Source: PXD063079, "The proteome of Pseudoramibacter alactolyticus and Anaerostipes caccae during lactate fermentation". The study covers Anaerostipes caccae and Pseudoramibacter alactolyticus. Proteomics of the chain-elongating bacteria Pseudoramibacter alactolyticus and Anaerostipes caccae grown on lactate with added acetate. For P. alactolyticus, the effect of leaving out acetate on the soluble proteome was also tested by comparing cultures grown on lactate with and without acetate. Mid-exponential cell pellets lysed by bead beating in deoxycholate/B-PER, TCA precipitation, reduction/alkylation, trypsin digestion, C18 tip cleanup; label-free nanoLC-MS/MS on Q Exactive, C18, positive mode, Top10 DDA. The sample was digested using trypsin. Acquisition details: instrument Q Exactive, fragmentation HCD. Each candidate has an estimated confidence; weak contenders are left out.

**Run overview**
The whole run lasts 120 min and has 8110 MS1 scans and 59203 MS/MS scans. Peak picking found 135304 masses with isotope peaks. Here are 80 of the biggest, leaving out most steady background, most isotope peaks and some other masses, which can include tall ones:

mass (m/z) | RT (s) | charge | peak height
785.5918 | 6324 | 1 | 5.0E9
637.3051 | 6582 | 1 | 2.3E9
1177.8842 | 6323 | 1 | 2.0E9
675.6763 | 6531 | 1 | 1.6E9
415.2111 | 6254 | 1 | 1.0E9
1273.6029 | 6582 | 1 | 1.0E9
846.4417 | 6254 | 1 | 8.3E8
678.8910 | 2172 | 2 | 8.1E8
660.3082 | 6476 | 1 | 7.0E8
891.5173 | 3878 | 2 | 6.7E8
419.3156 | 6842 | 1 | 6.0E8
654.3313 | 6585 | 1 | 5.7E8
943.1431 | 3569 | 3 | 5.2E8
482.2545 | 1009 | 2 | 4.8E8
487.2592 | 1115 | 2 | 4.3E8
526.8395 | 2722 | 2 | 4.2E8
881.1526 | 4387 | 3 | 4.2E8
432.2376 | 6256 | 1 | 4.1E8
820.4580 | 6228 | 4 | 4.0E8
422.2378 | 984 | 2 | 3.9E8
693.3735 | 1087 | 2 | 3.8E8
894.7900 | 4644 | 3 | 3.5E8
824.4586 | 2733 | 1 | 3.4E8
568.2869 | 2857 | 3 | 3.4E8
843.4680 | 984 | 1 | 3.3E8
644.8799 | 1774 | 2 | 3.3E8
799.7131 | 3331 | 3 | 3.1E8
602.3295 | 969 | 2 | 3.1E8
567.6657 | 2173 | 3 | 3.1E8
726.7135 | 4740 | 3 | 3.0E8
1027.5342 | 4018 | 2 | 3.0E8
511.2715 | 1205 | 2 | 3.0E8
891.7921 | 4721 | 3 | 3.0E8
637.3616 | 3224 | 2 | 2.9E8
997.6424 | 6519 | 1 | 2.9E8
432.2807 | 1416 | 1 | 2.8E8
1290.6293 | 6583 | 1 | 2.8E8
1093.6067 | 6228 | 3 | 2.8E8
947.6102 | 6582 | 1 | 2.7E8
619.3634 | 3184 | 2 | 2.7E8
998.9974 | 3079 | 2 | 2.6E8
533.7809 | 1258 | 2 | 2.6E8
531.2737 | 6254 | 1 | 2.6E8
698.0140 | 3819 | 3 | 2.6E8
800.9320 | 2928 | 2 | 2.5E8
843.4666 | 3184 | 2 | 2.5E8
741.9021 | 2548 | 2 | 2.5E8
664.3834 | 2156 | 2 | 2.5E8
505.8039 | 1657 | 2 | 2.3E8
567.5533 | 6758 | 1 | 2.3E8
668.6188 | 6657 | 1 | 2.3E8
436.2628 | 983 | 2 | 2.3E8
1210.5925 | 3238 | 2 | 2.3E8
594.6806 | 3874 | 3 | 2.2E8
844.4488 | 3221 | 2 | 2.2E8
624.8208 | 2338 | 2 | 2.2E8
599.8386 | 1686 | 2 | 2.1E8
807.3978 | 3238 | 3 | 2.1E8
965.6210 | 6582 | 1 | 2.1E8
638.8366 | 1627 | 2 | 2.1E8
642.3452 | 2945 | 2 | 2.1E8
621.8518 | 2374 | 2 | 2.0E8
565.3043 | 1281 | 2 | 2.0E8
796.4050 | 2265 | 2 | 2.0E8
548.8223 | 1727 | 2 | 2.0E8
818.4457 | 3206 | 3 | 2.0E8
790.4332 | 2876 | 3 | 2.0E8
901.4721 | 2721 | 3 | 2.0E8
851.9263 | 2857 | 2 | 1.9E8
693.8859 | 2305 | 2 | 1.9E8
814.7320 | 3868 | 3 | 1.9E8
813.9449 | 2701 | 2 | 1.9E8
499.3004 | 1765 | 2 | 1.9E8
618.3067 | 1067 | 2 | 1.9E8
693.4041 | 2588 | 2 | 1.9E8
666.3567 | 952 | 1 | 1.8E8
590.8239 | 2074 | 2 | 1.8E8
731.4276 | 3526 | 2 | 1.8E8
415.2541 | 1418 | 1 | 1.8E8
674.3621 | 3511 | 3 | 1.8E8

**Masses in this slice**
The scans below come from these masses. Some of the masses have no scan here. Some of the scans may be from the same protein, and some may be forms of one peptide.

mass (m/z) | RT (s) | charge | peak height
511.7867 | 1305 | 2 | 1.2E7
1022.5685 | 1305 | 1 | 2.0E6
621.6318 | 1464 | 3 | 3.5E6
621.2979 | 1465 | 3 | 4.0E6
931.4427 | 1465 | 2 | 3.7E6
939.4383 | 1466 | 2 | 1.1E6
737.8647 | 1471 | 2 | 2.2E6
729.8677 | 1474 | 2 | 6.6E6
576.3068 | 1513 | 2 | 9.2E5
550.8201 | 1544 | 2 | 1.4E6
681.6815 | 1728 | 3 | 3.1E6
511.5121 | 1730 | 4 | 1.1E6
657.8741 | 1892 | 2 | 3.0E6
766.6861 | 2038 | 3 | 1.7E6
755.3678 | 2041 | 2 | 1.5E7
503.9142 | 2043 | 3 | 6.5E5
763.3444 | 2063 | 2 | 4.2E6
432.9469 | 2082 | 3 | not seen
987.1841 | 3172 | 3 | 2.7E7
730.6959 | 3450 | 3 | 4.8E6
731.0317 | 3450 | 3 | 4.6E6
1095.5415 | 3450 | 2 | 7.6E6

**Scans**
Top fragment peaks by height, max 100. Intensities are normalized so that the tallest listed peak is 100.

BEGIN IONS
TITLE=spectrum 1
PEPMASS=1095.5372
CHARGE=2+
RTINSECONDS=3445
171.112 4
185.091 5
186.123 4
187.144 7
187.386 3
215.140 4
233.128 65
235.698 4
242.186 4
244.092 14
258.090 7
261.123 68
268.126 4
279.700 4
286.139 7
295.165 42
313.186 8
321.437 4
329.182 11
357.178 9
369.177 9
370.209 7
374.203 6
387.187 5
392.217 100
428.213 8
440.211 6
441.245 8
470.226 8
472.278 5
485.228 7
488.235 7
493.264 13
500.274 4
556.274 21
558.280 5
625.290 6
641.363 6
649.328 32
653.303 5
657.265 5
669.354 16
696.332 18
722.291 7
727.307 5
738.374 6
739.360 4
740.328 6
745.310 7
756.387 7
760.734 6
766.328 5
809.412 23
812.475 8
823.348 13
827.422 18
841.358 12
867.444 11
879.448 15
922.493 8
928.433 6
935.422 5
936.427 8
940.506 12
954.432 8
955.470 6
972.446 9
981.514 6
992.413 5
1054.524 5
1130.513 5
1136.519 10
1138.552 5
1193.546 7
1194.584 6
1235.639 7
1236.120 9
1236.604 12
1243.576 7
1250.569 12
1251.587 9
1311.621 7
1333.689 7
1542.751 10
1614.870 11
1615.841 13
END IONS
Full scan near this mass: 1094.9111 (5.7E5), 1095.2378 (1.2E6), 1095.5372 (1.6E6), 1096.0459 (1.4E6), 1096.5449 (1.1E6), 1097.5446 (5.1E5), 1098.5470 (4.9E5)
Assignment: DAGIQALSALGGPC(cam)PSTTTPYI
Estimated confidence: almost certain, 99%
Alternatives: nothing close
Annotation: 244.092 is b3; 268.126 is internal PST-H2O; 286.139 is internal PST; 295.165 is y2; 313.186 is internal IQA; 329.182 is a4; 357.178 is b4; 370.209 is internal AGIQ; 374.203 is y3-H2O; 387.187 is internal PSTT; 392.217 is y3; 488.235 is internal PSTTT; 493.264 is y4; 556.274 is b6; 641.363 is a7; 669.354 is b7; 738.374 is b8-H2O; 739.360 is b8-NH3; 756.387 is b8; 809.412 is b9-H2O; 827.422 is b9; 879.448 is y8; 922.493 is b10-H2O; 940.506 is b10; 1136.519 is y10; 1193.546 is y11; 1250.569 is y12; 1311.621 is b14

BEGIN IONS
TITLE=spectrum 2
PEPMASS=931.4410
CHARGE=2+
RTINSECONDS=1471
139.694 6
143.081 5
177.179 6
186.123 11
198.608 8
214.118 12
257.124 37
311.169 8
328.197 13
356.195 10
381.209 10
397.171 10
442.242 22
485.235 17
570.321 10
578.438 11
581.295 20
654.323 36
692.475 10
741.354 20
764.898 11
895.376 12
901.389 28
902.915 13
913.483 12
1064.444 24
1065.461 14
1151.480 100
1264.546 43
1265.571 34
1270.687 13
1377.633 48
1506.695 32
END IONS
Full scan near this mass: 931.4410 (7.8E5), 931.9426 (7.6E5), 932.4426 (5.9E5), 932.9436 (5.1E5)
Assignment: AANVELISYC(cam)SPDHGTK
Estimated confidence: almost certain, 99%
Alternatives: nothing close
Annotation: 143.081 is b2; 186.123 is internal NV-CO; 214.118 is internal NV; 257.124 is b3; 328.197 is a4; 356.195 is b4; 442.242 is y4; 485.235 is b5; 581.295 is b6-NH3; 654.323 is y6; 741.354 is y7; 901.389 is y8; 1064.444 is y9; 1151.480 is y10; 1264.546 is y11; 1377.633 is y12; 1506.695 is y13

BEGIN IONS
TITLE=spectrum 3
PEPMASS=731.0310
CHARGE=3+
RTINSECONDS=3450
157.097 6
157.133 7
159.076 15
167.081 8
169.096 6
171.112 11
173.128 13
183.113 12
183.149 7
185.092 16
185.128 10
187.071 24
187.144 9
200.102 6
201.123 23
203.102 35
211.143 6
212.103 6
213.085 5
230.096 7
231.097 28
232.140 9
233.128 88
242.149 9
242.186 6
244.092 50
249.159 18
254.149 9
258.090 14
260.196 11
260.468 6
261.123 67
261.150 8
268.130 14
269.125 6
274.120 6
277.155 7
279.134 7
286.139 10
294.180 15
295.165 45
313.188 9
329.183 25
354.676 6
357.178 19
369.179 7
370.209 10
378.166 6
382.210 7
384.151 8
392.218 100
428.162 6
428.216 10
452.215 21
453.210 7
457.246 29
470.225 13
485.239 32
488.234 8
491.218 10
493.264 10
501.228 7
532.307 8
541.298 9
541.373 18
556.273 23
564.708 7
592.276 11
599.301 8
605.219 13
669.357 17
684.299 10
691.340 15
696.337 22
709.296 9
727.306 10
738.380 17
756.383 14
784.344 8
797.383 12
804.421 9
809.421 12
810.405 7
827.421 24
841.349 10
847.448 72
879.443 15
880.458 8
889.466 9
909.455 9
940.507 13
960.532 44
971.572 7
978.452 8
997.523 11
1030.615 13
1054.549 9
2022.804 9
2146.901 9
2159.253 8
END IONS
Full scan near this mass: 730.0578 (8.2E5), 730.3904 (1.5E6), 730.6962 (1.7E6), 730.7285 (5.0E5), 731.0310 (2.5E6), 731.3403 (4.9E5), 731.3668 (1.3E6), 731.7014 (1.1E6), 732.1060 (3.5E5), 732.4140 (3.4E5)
Assignment: DAGIQALSALGGPC(cam)PSTTTPYI isolated at M+1
Estimated confidence: almost certain, 99%
Alternatives: nothing close
Annotation: 159.076 is a2; 187.071 is b2; 212.103 is internal GGP; 242.149 is internal AGI; 244.092 is b3; 268.130 is internal PST-H2O; 277.155 is y2-H2O; 286.139 is internal PST; 295.165 is y2; 313.188 is internal IQA; 329.183 is a4; 357.178 is b4; 370.209 is internal AGIQ; 392.218 is y3; 485.239 is b5; 488.234 is internal PSTTT; 493.264 is y4; 556.273 is b6; 669.357 is b7; 738.380 is b8-H2O; 756.383 is b8; 809.421 is b9-H2O; 810.405 is b9-NH3; 827.421 is b9; 879.443 is y8; 940.507 is b10; 997.523 is b11; 1054.549 is b12

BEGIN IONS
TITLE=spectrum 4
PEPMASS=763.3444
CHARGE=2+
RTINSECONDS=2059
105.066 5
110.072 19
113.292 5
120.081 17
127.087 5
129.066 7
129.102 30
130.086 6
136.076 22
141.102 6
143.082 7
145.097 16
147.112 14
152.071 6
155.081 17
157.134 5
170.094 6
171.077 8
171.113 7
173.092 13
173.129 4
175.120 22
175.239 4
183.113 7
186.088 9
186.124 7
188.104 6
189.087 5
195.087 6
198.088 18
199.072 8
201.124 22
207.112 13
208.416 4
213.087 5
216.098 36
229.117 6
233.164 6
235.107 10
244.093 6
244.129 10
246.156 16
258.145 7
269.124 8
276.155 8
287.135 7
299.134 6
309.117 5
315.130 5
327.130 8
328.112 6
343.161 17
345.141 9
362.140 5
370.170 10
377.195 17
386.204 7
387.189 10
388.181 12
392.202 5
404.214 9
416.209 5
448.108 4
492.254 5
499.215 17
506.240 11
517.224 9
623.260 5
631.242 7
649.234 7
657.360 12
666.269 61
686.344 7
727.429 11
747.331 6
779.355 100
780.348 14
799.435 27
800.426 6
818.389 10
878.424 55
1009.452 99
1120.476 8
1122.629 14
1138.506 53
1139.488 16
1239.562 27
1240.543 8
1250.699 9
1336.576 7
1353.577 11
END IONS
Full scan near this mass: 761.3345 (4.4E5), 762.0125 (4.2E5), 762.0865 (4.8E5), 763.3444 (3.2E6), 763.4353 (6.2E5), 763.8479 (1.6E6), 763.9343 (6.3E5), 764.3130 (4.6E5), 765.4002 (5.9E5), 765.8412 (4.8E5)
Assignment: ATNTEMVIC(cam)EMAR
Estimated confidence: almost certain, 99%
Alternatives: nothing close
Annotation: 145.097 is a2; 155.081 is b2-H2O; 173.092 is b2; 175.120 is y1; 188.104 is internal TN-CO; 198.088 is internal TN-H2O; 216.098 is internal TN; 246.156 is y2; 269.124 is b3-H2O; 287.135 is b3; 327.130 is internal NTE-H2O; 345.141 is internal NTE; 362.140 is internal TEM; 370.170 is b4-H2O; 377.195 is y3; 388.181 is b4; 499.215 is b5-H2O; 506.240 is y4; 517.224 is b5; 631.242 is b6-NH3; 649.234 is y5-NH3; 666.269 is y5; 747.331 is b7; 779.355 is y6; 878.424 is y7; 1009.452 is y8; 1120.476 is y9-H2O; 1138.506 is y9; 1239.562 is y10; 1336.576 is y11-NH3; 1353.577 is y11

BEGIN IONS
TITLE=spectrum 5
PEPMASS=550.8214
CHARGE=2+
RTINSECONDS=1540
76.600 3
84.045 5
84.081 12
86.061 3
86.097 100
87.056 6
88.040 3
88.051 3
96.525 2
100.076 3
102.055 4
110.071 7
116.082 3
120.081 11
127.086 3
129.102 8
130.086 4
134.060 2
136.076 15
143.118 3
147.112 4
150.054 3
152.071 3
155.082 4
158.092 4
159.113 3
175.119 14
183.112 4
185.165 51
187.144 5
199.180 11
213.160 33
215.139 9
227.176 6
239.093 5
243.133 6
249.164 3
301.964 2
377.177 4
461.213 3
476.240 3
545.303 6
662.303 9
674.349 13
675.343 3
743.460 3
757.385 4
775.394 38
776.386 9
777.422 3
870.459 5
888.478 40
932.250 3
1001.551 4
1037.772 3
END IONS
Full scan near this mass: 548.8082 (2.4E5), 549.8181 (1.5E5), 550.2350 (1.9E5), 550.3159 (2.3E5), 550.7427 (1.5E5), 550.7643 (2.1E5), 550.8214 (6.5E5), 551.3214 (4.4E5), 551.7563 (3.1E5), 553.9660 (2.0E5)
Assignment: VLLTEEQLR
Estimated confidence: almost certain, 99%
Alternatives: nothing close
Annotation: 84.045 is imm(E-H2O); 86.097 is imm(L/I); 102.055 is imm(E); 158.092 is y1-NH3; 175.119 is y1; 185.165 is a2; 187.144 is internal LT-CO; 199.180 is internal LL-CO; 213.160 is b2; 215.139 is internal LT; 227.176 is internal LL; 545.303 is y4; 674.349 is y5; 757.385 is y6-H2O; 775.394 is y6; 870.459 is y7-H2O; 888.478 is y7

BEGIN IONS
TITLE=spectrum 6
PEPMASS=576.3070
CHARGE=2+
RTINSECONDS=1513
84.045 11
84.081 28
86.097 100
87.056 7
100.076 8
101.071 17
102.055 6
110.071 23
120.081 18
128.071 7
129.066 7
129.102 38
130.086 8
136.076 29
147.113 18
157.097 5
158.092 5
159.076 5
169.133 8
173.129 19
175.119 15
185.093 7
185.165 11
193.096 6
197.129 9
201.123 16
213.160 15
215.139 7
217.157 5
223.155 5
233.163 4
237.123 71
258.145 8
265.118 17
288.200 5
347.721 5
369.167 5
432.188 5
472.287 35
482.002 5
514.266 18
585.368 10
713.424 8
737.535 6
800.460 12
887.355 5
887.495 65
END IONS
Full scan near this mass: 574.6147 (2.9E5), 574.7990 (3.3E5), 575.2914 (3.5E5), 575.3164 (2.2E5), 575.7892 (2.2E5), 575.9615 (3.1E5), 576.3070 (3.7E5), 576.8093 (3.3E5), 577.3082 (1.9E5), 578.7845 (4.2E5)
Assignment: TYSSQLPSLR
Estimated confidence: almost certain, 99%
Alternatives: nothing close
Annotation: 84.045 is imm(Q-NH3); 86.097 is imm(L/I); 101.071 is imm(Q); 136.076 is imm(Y); 157.097 is internal PS-CO; 158.092 is y1-NH3; 173.129 is internal SL-CO; 175.119 is y1; 185.093 is internal PS; 201.123 is internal SL; 237.123 is a2; 265.118 is b2; 288.200 is y2; 472.287 is y4; 585.368 is y5; 713.424 is y6; 800.460 is y7; 887.495 is y8

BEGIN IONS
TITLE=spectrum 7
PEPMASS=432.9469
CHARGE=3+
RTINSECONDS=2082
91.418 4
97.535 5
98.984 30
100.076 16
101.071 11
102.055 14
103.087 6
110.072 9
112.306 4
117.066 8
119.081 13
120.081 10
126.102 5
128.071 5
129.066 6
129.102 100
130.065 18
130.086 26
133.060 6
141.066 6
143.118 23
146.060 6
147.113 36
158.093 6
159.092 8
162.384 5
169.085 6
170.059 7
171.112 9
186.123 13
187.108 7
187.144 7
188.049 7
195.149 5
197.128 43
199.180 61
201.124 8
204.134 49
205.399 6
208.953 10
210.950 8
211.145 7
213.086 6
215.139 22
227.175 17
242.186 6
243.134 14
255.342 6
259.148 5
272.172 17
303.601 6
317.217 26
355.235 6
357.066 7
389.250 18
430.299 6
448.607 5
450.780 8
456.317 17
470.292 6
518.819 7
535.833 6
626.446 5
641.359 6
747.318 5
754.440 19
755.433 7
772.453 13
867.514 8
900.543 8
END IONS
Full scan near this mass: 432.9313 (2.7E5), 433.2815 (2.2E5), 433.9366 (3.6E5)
Assignment: IIEEIRLLK(ac)K
Estimated confidence: more likely than not, 70%
Alternatives: nothing close
Annotation: 102.055 is imm(E); 129.102 is y1-H2O; 130.086 is y1-NH3; 143.118 is imm(K(ac)); 147.113 is y1; 199.180 is a2; 227.175 is b2; 317.217 is y2; 430.299 is y3; 535.833 is y8(2+); 754.440 is b6; 867.514 is b7

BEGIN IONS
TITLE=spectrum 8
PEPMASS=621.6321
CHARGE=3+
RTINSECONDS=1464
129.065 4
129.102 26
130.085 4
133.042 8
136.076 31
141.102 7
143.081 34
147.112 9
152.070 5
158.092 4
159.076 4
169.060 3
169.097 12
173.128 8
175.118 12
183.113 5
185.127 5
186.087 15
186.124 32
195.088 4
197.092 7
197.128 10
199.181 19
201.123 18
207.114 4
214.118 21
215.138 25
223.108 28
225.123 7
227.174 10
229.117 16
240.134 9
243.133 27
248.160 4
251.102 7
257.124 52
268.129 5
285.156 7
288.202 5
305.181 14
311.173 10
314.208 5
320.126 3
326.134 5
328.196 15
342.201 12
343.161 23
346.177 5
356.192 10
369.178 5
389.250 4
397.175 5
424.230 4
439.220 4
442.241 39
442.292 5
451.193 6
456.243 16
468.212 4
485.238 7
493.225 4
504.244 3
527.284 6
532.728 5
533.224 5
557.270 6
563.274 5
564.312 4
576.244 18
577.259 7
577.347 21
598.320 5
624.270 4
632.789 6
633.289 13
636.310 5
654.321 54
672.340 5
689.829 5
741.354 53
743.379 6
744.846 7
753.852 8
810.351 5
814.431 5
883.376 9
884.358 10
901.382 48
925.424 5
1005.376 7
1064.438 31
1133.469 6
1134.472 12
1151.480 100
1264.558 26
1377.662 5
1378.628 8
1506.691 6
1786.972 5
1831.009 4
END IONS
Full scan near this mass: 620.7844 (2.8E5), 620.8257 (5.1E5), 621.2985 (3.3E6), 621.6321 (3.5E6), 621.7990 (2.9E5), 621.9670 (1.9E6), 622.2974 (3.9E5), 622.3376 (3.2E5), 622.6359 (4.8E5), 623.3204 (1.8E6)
Assignment: AANVELISYC(cam)SPDHGTK isolated at M+1
Estimated confidence: almost certain, 99%
Alternatives: nothing close
Annotation: 129.102 is y1-H2O; 130.085 is y1-NH3; 133.042 is imm(C(cam)); 136.076 is imm(Y); 143.081 is b2; 147.112 is y1; 158.092 is internal AN-CO; 159.076 is internal GT; 173.128 is internal IS-CO; 183.113 is internal IS-H2O; 186.087 is internal AN; 186.124 is internal NV-CO; 195.088 is internal HG; 199.181 is internal LI-CO; 201.123 is internal IS; 214.118 is internal NV; 215.138 is internal EL-CO; 223.108 is internal SY-CO; 225.123 is internal EL-H2O; 227.174 is internal LI; 229.117 is internal VE; 243.133 is internal EL; 248.160 is y2; 251.102 is internal SY; 257.124 is b3; 285.156 is internal ANV; 305.181 is y3; 314.208 is internal LIS; 328.196 is a4; 342.201 is internal VEL; 343.161 is internal NVE; 356.192 is b4; 424.230 is y4-H2O; 442.241 is y4; 451.193 is y8(2+); 456.243 is internal NVEL; 468.212 is b5-NH3; 485.238 is b5; 532.728 is y9(2+); 533.224 is y9(2+) isotope; 557.270 is y5; 576.244 is y10(2+); 598.320 is b6; 624.270 is y11-NH3(2+); 632.789 is y11(2+); 633.289 is y11(2+) isotope; 636.310 is y6-H2O; 654.321 is y6; 741.354 is y7; 744.846 is y13-H2O(2+); 753.852 is y13(2+); 883.376 is y8-H2O; 884.358 is y8-NH3; 901.382 is y8; 1064.438 is y9; 1133.469 is y10-H2O; 1134.472 is y10-NH3; 1151.480 is y10; 1264.558 is y11; 1377.662 is y12; 1506.691 is y13

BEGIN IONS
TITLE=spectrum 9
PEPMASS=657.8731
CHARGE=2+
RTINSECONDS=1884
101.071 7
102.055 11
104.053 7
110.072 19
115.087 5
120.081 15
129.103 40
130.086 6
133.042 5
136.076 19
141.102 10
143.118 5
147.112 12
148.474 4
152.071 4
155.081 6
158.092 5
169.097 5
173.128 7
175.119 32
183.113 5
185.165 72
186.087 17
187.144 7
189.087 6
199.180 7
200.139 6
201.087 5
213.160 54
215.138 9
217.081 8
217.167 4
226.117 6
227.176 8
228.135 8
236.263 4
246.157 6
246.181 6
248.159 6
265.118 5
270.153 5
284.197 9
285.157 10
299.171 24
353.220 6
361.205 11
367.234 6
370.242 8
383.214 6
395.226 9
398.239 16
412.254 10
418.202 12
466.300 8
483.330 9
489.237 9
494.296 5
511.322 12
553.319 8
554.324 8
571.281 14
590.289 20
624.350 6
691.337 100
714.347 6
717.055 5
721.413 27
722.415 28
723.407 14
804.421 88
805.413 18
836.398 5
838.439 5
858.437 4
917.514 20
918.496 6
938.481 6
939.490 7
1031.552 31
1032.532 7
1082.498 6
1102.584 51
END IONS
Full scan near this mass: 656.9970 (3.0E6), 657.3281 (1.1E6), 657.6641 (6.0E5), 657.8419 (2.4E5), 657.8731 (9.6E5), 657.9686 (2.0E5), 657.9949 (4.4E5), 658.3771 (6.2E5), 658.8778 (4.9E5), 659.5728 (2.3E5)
Assignment: LVANLITTAGADR
Estimated confidence: almost certain, 99%
Alternatives: nothing close
Annotation: 158.092 is y1-NH3; 175.119 is y1; 185.165 is a2; 186.087 is internal AN; 187.144 is internal IT-CO; 199.180 is internal LI-CO; 200.139 is internal NL-CO; 213.160 is b2; 215.138 is internal IT; 227.176 is internal LI; 228.135 is internal NL; 284.197 is b3; 285.157 is internal VAN; 299.171 is internal ANL; 370.242 is a4; 398.239 is b4; 412.254 is internal ANLI; 418.202 is y4; 483.330 is a5; 489.237 is y5; 494.296 is b5-NH3; 511.322 is b5; 590.289 is y6; 691.337 is y7; 804.421 is y8; 917.514 is y9; 1031.552 is y10; 1102.584 is y11

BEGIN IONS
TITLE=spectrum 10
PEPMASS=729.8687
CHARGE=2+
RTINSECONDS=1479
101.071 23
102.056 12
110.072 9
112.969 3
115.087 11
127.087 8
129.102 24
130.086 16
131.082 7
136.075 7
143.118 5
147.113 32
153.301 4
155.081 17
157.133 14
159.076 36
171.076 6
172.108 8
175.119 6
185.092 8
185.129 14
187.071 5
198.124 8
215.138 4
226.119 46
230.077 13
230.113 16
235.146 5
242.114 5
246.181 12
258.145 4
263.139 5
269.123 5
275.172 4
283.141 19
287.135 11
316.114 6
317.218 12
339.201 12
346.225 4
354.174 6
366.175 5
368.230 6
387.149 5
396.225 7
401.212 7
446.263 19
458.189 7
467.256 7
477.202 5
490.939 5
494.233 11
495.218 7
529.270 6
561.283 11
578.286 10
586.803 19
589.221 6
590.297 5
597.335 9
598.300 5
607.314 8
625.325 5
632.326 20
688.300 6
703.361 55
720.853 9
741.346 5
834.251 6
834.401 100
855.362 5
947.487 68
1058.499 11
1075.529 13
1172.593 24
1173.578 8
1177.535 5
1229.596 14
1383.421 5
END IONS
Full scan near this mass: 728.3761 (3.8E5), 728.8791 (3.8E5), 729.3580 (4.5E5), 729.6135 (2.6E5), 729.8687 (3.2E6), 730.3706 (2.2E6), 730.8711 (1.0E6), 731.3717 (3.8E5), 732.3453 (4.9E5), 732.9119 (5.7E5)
Assignment: TGAGPQIMAADEAVK
Estimated confidence: almost certain, 99%
Alternatives: nothing close
Annotation: 101.071 is imm(Q); 102.056 is imm(E); 127.087 is internal GP-CO; 129.102 is y1-H2O; 130.086 is y1-NH3; 131.082 is a2; 147.113 is y1; 155.081 is internal GP; 159.076 is b2; 187.071 is internal AD; 198.124 is internal PQ-CO; 226.119 is internal PQ; 230.113 is b3; 246.181 is y2; 269.123 is b4-H2O; 283.141 is internal GPQ; 287.135 is b4; 316.114 is internal ADE; 317.218 is y3; 339.201 is internal PQI; 366.175 is b5-H2O; 387.149 is internal AADE; 396.225 is internal GPQI; 446.263 is y4; 494.233 is b6-H2O; 495.218 is b6-NH3; 529.270 is y10-H2O(2+); 561.283 is y5; 578.286 is y11-NH3(2+); 586.803 is y11(2+); 597.335 is a7; 607.314 is b7-H2O; 625.325 is b7; 632.326 is y6; 703.361 is y7; 834.401 is y8; 947.487 is y9; 1172.593 is y11

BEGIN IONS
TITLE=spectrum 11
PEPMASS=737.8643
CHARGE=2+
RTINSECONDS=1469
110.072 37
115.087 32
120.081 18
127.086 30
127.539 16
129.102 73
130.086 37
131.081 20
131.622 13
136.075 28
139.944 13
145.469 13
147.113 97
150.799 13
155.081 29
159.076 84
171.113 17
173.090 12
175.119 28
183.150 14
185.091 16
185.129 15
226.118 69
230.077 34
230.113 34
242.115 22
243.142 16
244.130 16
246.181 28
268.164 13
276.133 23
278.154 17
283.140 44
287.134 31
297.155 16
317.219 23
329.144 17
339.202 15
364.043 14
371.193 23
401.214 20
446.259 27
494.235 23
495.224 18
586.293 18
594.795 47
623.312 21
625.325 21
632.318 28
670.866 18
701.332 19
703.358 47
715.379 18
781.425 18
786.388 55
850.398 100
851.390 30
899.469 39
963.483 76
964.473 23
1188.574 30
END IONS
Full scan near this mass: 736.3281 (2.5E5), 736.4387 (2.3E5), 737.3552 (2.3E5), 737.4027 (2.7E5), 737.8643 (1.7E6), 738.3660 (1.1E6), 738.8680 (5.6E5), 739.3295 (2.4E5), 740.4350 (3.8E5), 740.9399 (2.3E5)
Compared with scan 10, this peptide measures about 15.99 Da heavier. Shared peaks include scan 10's b4, b7, y1, y2, y3, y4, y6 and y7. Moved by the same mass, divided by the ion's charge: that scan's y8 to 850.398, y9 to 963.483, y11 to 1188.574, y11(2+) to 594.795.
Assignment: TGAGPQIM(ox)AADEAVK
Estimated confidence: almost certain, 99%
Alternatives: nothing close
Annotation: 127.086 is internal GP-CO; 129.102 is y1-H2O; 130.086 is y1-NH3; 131.081 is a2; 147.113 is y1; 155.081 is internal GP; 159.076 is b2; 171.113 is internal AV; 226.118 is internal PQ; 230.113 is b3; 246.181 is y2; 283.140 is internal GPQ; 287.134 is b4; 317.219 is y3; 339.202 is internal PQI; 446.259 is y4; 494.235 is b6-H2O; 495.224 is b6-NH3; 586.293 is y11-NH3(2+); 594.795 is y11(2+); 623.312 is y12(2+); 625.325 is b7; 632.318 is y6; 703.358 is y7; 850.398 is y8; 963.483 is y9; 1188.574 is y11

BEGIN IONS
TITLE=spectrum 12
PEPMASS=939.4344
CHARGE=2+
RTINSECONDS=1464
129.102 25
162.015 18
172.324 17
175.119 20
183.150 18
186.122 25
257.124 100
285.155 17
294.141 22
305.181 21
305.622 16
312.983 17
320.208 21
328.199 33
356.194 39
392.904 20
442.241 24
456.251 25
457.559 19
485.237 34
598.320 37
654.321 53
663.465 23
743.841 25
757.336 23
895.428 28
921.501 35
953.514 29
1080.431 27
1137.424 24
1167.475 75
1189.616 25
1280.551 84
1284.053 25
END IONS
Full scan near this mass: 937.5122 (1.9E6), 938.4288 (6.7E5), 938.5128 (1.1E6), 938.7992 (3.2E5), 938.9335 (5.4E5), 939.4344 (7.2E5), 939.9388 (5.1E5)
Assignment: AANVELISYC(cam)SP(ox)DHGTK
Estimated confidence: less likely, 25%
Alternatives: nothing close
Annotation: 129.102 is y1-H2O; 257.124 is b3; 285.155 is internal ANV; 305.181 is y3; 328.199 is a4; 356.194 is b4; 442.241 is y4; 485.237 is b5; 598.320 is b6; 757.336 is y7; 1080.431 is y9; 1167.475 is y10; 1280.551 is y11

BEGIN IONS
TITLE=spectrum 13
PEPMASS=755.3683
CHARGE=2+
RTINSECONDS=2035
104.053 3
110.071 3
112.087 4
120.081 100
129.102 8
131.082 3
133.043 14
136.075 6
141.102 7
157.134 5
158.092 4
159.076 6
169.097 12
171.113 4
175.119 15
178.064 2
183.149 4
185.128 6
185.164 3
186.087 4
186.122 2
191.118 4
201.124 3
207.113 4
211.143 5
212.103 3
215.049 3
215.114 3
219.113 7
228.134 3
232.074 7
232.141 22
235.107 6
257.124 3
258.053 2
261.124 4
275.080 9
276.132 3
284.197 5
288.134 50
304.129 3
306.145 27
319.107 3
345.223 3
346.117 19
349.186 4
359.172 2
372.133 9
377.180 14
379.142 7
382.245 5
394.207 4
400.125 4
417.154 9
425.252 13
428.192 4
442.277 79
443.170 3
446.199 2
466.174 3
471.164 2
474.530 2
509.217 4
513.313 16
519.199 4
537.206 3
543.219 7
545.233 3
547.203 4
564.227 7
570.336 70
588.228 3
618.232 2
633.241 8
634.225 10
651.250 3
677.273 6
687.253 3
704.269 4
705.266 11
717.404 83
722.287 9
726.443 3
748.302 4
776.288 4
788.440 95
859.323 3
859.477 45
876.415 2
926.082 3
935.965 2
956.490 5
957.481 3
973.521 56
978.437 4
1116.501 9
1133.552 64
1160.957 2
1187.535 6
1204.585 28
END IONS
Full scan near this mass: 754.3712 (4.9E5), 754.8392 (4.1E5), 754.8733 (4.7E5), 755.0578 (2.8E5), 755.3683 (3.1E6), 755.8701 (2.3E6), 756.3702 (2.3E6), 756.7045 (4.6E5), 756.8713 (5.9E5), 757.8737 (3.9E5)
Assignment: ASFAC(cam)NAAFGAPIGR
Estimated confidence: almost certain, 99%
Alternatives: nothing close
Annotation: 112.087 is imm(R-NH3); 120.081 is imm(F); 131.082 is a2; 133.043 is imm(C(cam)); 141.102 is internal AP-CO; 158.092 is y1-NH3; 159.076 is b2; 169.097 is internal AP; 171.113 is internal IG; 175.119 is y1; 183.149 is internal PI-CO; 186.087 is internal NA; 191.118 is internal FA-CO; 207.113 is internal SF-CO; 211.143 is internal PI; 215.114 is y2-NH3; 219.113 is internal FA; 232.074 is internal AC(cam); 232.141 is y2; 235.107 is internal SF; 257.124 is internal NAA; 275.080 is internal C(cam)N; 276.132 is internal AFG; 288.134 is b3-H2O; 306.145 is b3; 345.223 is y3; 346.117 is internal AC(cam)N; 349.186 is a4; 359.172 is b4-H2O; 377.180 is b4; 379.142 is internal FAC(cam); 417.154 is internal AC(cam)NA; 425.252 is y4-NH3; 442.277 is y4; 466.174 is internal SFAC(cam); 509.217 is a5; 513.313 is y5; 519.199 is b5-H2O; 537.206 is b5; 570.336 is y6; 633.241 is b6-H2O; 634.225 is b6-NH3; 651.250 is b6; 705.266 is b7-NH3; 717.404 is y7; 722.287 is b7; 788.440 is y8; 859.477 is y9; 956.490 is y10-NH3; 973.521 is y10; 1133.552 is y11; 1204.585 is y12

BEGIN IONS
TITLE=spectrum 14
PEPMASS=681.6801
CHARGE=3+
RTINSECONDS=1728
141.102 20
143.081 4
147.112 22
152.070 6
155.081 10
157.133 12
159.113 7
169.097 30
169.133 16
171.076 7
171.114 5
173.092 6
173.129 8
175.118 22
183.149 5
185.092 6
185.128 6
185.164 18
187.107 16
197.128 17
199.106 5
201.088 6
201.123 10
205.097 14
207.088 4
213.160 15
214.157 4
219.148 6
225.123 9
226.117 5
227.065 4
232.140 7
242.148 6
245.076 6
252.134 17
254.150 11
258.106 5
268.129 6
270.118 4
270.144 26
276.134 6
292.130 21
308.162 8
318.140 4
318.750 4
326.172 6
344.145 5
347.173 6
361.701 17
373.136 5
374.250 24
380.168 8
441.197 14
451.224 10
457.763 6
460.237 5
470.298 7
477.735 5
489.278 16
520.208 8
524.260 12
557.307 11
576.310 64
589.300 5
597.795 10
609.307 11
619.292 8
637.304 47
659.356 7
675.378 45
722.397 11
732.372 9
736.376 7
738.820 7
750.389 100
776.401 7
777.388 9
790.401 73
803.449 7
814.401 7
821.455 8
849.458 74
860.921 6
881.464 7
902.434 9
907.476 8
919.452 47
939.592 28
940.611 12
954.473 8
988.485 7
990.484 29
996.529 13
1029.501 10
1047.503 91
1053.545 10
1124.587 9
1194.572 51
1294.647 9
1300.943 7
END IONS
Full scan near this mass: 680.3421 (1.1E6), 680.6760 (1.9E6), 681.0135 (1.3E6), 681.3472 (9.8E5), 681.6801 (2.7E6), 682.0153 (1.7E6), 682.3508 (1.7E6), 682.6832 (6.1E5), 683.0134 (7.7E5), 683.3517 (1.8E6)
Assignment: GGAGHGSLIVFGAEDVSDAKR
Estimated confidence: almost certain, 99%
Alternatives: nothing close
Annotation: 159.113 is internal VS-CO; 169.097 is internal VS-H2O; 173.092 is internal AE-CO; 173.129 is internal SL-CO; 175.118 is y1; 185.164 is internal IV-CO; 187.107 is internal VS; 201.088 is internal AE; 201.123 is internal SL; 205.097 is internal FG; 213.160 is internal IV; 227.065 is internal ED-H2O; 245.076 is internal ED; 258.106 is internal GAE; 276.134 is internal FGA; 344.145 is internal EDV; 373.136 is internal GAED; 374.250 is y3; 380.168 is b5; 451.224 is y8-H2O(2+); 489.278 is y4; 524.260 is y10(2+); 576.310 is y5; 597.795 is y11(2+); 609.307 is a8; 619.292 is b8-H2O; 637.304 is b8; 675.378 is y6; 722.397 is a9; 732.372 is b9-H2O; 750.389 is b9; 790.401 is y7; 849.458 is b10; 902.434 is y8-NH3; 919.452 is y8; 990.484 is y9; 996.529 is b11; 1029.501 is y10-H2O; 1047.503 is y10; 1053.545 is b12; 1124.587 is b13; 1194.572 is y11

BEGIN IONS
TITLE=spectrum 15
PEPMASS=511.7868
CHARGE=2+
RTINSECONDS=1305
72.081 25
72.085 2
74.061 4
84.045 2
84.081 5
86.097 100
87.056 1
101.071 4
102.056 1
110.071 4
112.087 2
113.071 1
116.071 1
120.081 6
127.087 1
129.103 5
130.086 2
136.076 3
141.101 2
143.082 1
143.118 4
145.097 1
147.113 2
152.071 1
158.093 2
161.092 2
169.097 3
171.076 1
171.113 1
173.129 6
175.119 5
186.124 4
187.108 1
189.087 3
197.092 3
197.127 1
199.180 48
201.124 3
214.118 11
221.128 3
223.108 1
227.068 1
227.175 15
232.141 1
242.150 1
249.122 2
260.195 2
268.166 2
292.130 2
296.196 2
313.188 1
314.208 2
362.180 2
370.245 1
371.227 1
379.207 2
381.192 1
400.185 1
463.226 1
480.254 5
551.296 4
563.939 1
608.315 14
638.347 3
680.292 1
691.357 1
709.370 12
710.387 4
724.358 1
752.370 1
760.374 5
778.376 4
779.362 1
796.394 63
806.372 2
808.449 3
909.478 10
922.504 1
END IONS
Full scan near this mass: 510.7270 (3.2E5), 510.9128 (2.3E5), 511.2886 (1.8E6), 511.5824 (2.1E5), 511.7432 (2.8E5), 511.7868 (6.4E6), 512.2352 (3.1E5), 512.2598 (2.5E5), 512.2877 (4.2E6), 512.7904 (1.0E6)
Assignment: ILSTGATFGR
Estimated confidence: almost certain, 99%
Alternatives: nothing close
Annotation: 74.061 is imm(T); 86.097 is imm(L/I); 112.087 is imm(R-NH3); 120.081 is imm(F); 158.093 is y1-NH3; 161.092 is internal ST-CO; 171.076 is internal ST-H2O; 173.129 is internal LS-CO; 175.119 is y1; 189.087 is internal ST; 199.180 is a2; 201.124 is internal LS; 221.128 is internal TF-CO; 227.175 is b2; 232.141 is y2; 249.122 is internal TF; 296.196 is b3-H2O; 314.208 is b3; 362.180 is y3-NH3; 379.207 is y3; 463.226 is y4-NH3; 480.254 is y4; 551.296 is y5; 608.315 is y6; 691.357 is y7-H2O; 709.370 is y7; 778.376 is y8-H2O; 779.362 is y8-NH3; 796.394 is y8; 909.478 is y9

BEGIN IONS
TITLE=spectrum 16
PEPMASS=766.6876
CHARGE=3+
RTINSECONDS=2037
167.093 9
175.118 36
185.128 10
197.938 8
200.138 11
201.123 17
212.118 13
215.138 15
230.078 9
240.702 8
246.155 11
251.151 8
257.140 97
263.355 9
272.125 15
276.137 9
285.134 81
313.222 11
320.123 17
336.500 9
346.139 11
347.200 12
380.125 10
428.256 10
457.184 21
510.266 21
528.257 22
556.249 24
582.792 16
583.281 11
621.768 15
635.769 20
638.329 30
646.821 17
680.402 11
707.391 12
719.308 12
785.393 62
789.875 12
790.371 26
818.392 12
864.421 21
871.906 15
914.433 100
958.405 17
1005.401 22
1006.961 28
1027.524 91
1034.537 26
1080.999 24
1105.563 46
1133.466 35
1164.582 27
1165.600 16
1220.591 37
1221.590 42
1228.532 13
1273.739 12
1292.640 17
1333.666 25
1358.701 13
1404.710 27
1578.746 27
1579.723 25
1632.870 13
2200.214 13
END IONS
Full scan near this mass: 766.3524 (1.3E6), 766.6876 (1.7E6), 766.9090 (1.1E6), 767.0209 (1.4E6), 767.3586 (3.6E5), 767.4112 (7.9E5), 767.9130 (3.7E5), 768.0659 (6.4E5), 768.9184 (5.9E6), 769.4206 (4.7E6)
Assignment: HFGDVYGNDAGHLEFQYTAR isolated at M+1
Estimated confidence: almost certain, 99%
Alternatives: nothing close
Annotation: 175.118 is y1; 230.078 is internal ND; 246.155 is y2; 251.151 is internal HL; 257.140 is a2; 272.125 is internal GDV; 285.134 is b2; 320.123 is internal FGD; 347.200 is y3; 457.184 is b4; 510.266 is y4; 528.257 is a5; 556.249 is b5; 582.792 is y9(2+); 635.769 is b12(2+); 638.329 is y5; 646.821 is y11(2+); 719.308 is b6; 785.393 is y6; 789.875 is y14(2+); 790.371 is y14(2+) isotope; 914.433 is y7; 1005.401 is b9; 1006.961 is y18(2+); 1027.524 is y8; 1133.466 is b11; 1164.582 is y9; 1221.590 is y10; 1292.640 is y11; 1578.746 is y14

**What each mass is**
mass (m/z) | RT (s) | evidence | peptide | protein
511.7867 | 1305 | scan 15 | ILSTGATFGR | prs
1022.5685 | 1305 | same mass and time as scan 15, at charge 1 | ILSTGATFGR | prs
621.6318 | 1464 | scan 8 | AANVELISYC(cam)SPDHGTK isolated at M+1 | BMC domain protein (E6MKE3)
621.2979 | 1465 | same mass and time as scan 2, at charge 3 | AANVELISYC(cam)SPDHGTK | BMC domain protein (E6MKE3)
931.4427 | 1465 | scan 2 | AANVELISYC(cam)SPDHGTK | BMC domain protein (E6MKE3)
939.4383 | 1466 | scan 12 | AANVELISYC(cam)SP(ox)DHGTK (only a guess) | BMC domain protein (E6MKE3), if the peptide is right
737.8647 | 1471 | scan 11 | TGAGPQIM(ox)AADEAVK | BMC domain protein (E6MKE3)
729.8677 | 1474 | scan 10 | TGAGPQIMAADEAVK | BMC domain protein (E6MKE3)
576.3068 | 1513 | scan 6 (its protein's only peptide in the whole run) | TYSSQLPSLR | Arylsulfotransferase N-terminal domain-containing protein (E6MJL6) (rests on one peptide)
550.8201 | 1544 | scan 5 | VLLTEEQLR | hpt
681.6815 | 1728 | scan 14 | GGAGHGSLIVFGAEDVSDAKR | BMC domain protein (E6MKE3)
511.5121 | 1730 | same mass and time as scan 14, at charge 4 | GGAGHGSLIVFGAEDVSDAKR | BMC domain protein (E6MKE3)
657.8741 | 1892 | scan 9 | LVANLITTAGADR | prs
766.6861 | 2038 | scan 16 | HFGDVYGNDAGHLEFQYTAR isolated at M+1 | BMC domain protein (E6MKE3)
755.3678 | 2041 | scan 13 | ASFAC(cam)NAAFGAPIGR | BMC domain protein (E6MKE3)
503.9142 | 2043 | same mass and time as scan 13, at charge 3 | ASFAC(cam)NAAFGAPIGR | BMC domain protein (E6MKE3)
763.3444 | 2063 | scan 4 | ATNTEMVIC(cam)EMAR | BMC domain protein (E6MKE3)
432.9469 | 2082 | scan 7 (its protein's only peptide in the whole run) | IIEEIRLLK(ac)K (uncertain) | deoC, if the peptide is right (rests on one peptide)
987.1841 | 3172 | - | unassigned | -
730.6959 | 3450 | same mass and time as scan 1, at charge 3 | DAGIQALSALGGPC(cam)PSTTTPYI | BMC domain protein (E6MKE3)
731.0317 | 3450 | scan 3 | DAGIQALSALGGPC(cam)PSTTTPYI isolated at M+1 | BMC domain protein (E6MKE3)
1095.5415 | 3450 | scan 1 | DAGIQALSALGGPC(cam)PSTTTPYI | BMC domain protein (E6MKE3)

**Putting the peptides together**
- Scans 1, 2, 3, 4, 8, 10, 11, 13, 14 and 16: 7 peptides of BMC domain protein (HMP0721_2479, E6MKE3). These scans cover residues 78-105, 109-129, 141-175, 198-214 and 239-260 of its 260 residues. Scan 12 may belong here too.
- Scans 9 and 15: 2 peptides of Ribose-phosphate pyrophosphokinase (prs, E6MGM8). These scans cover residues 121-133 and 296-305 of its 325 residues.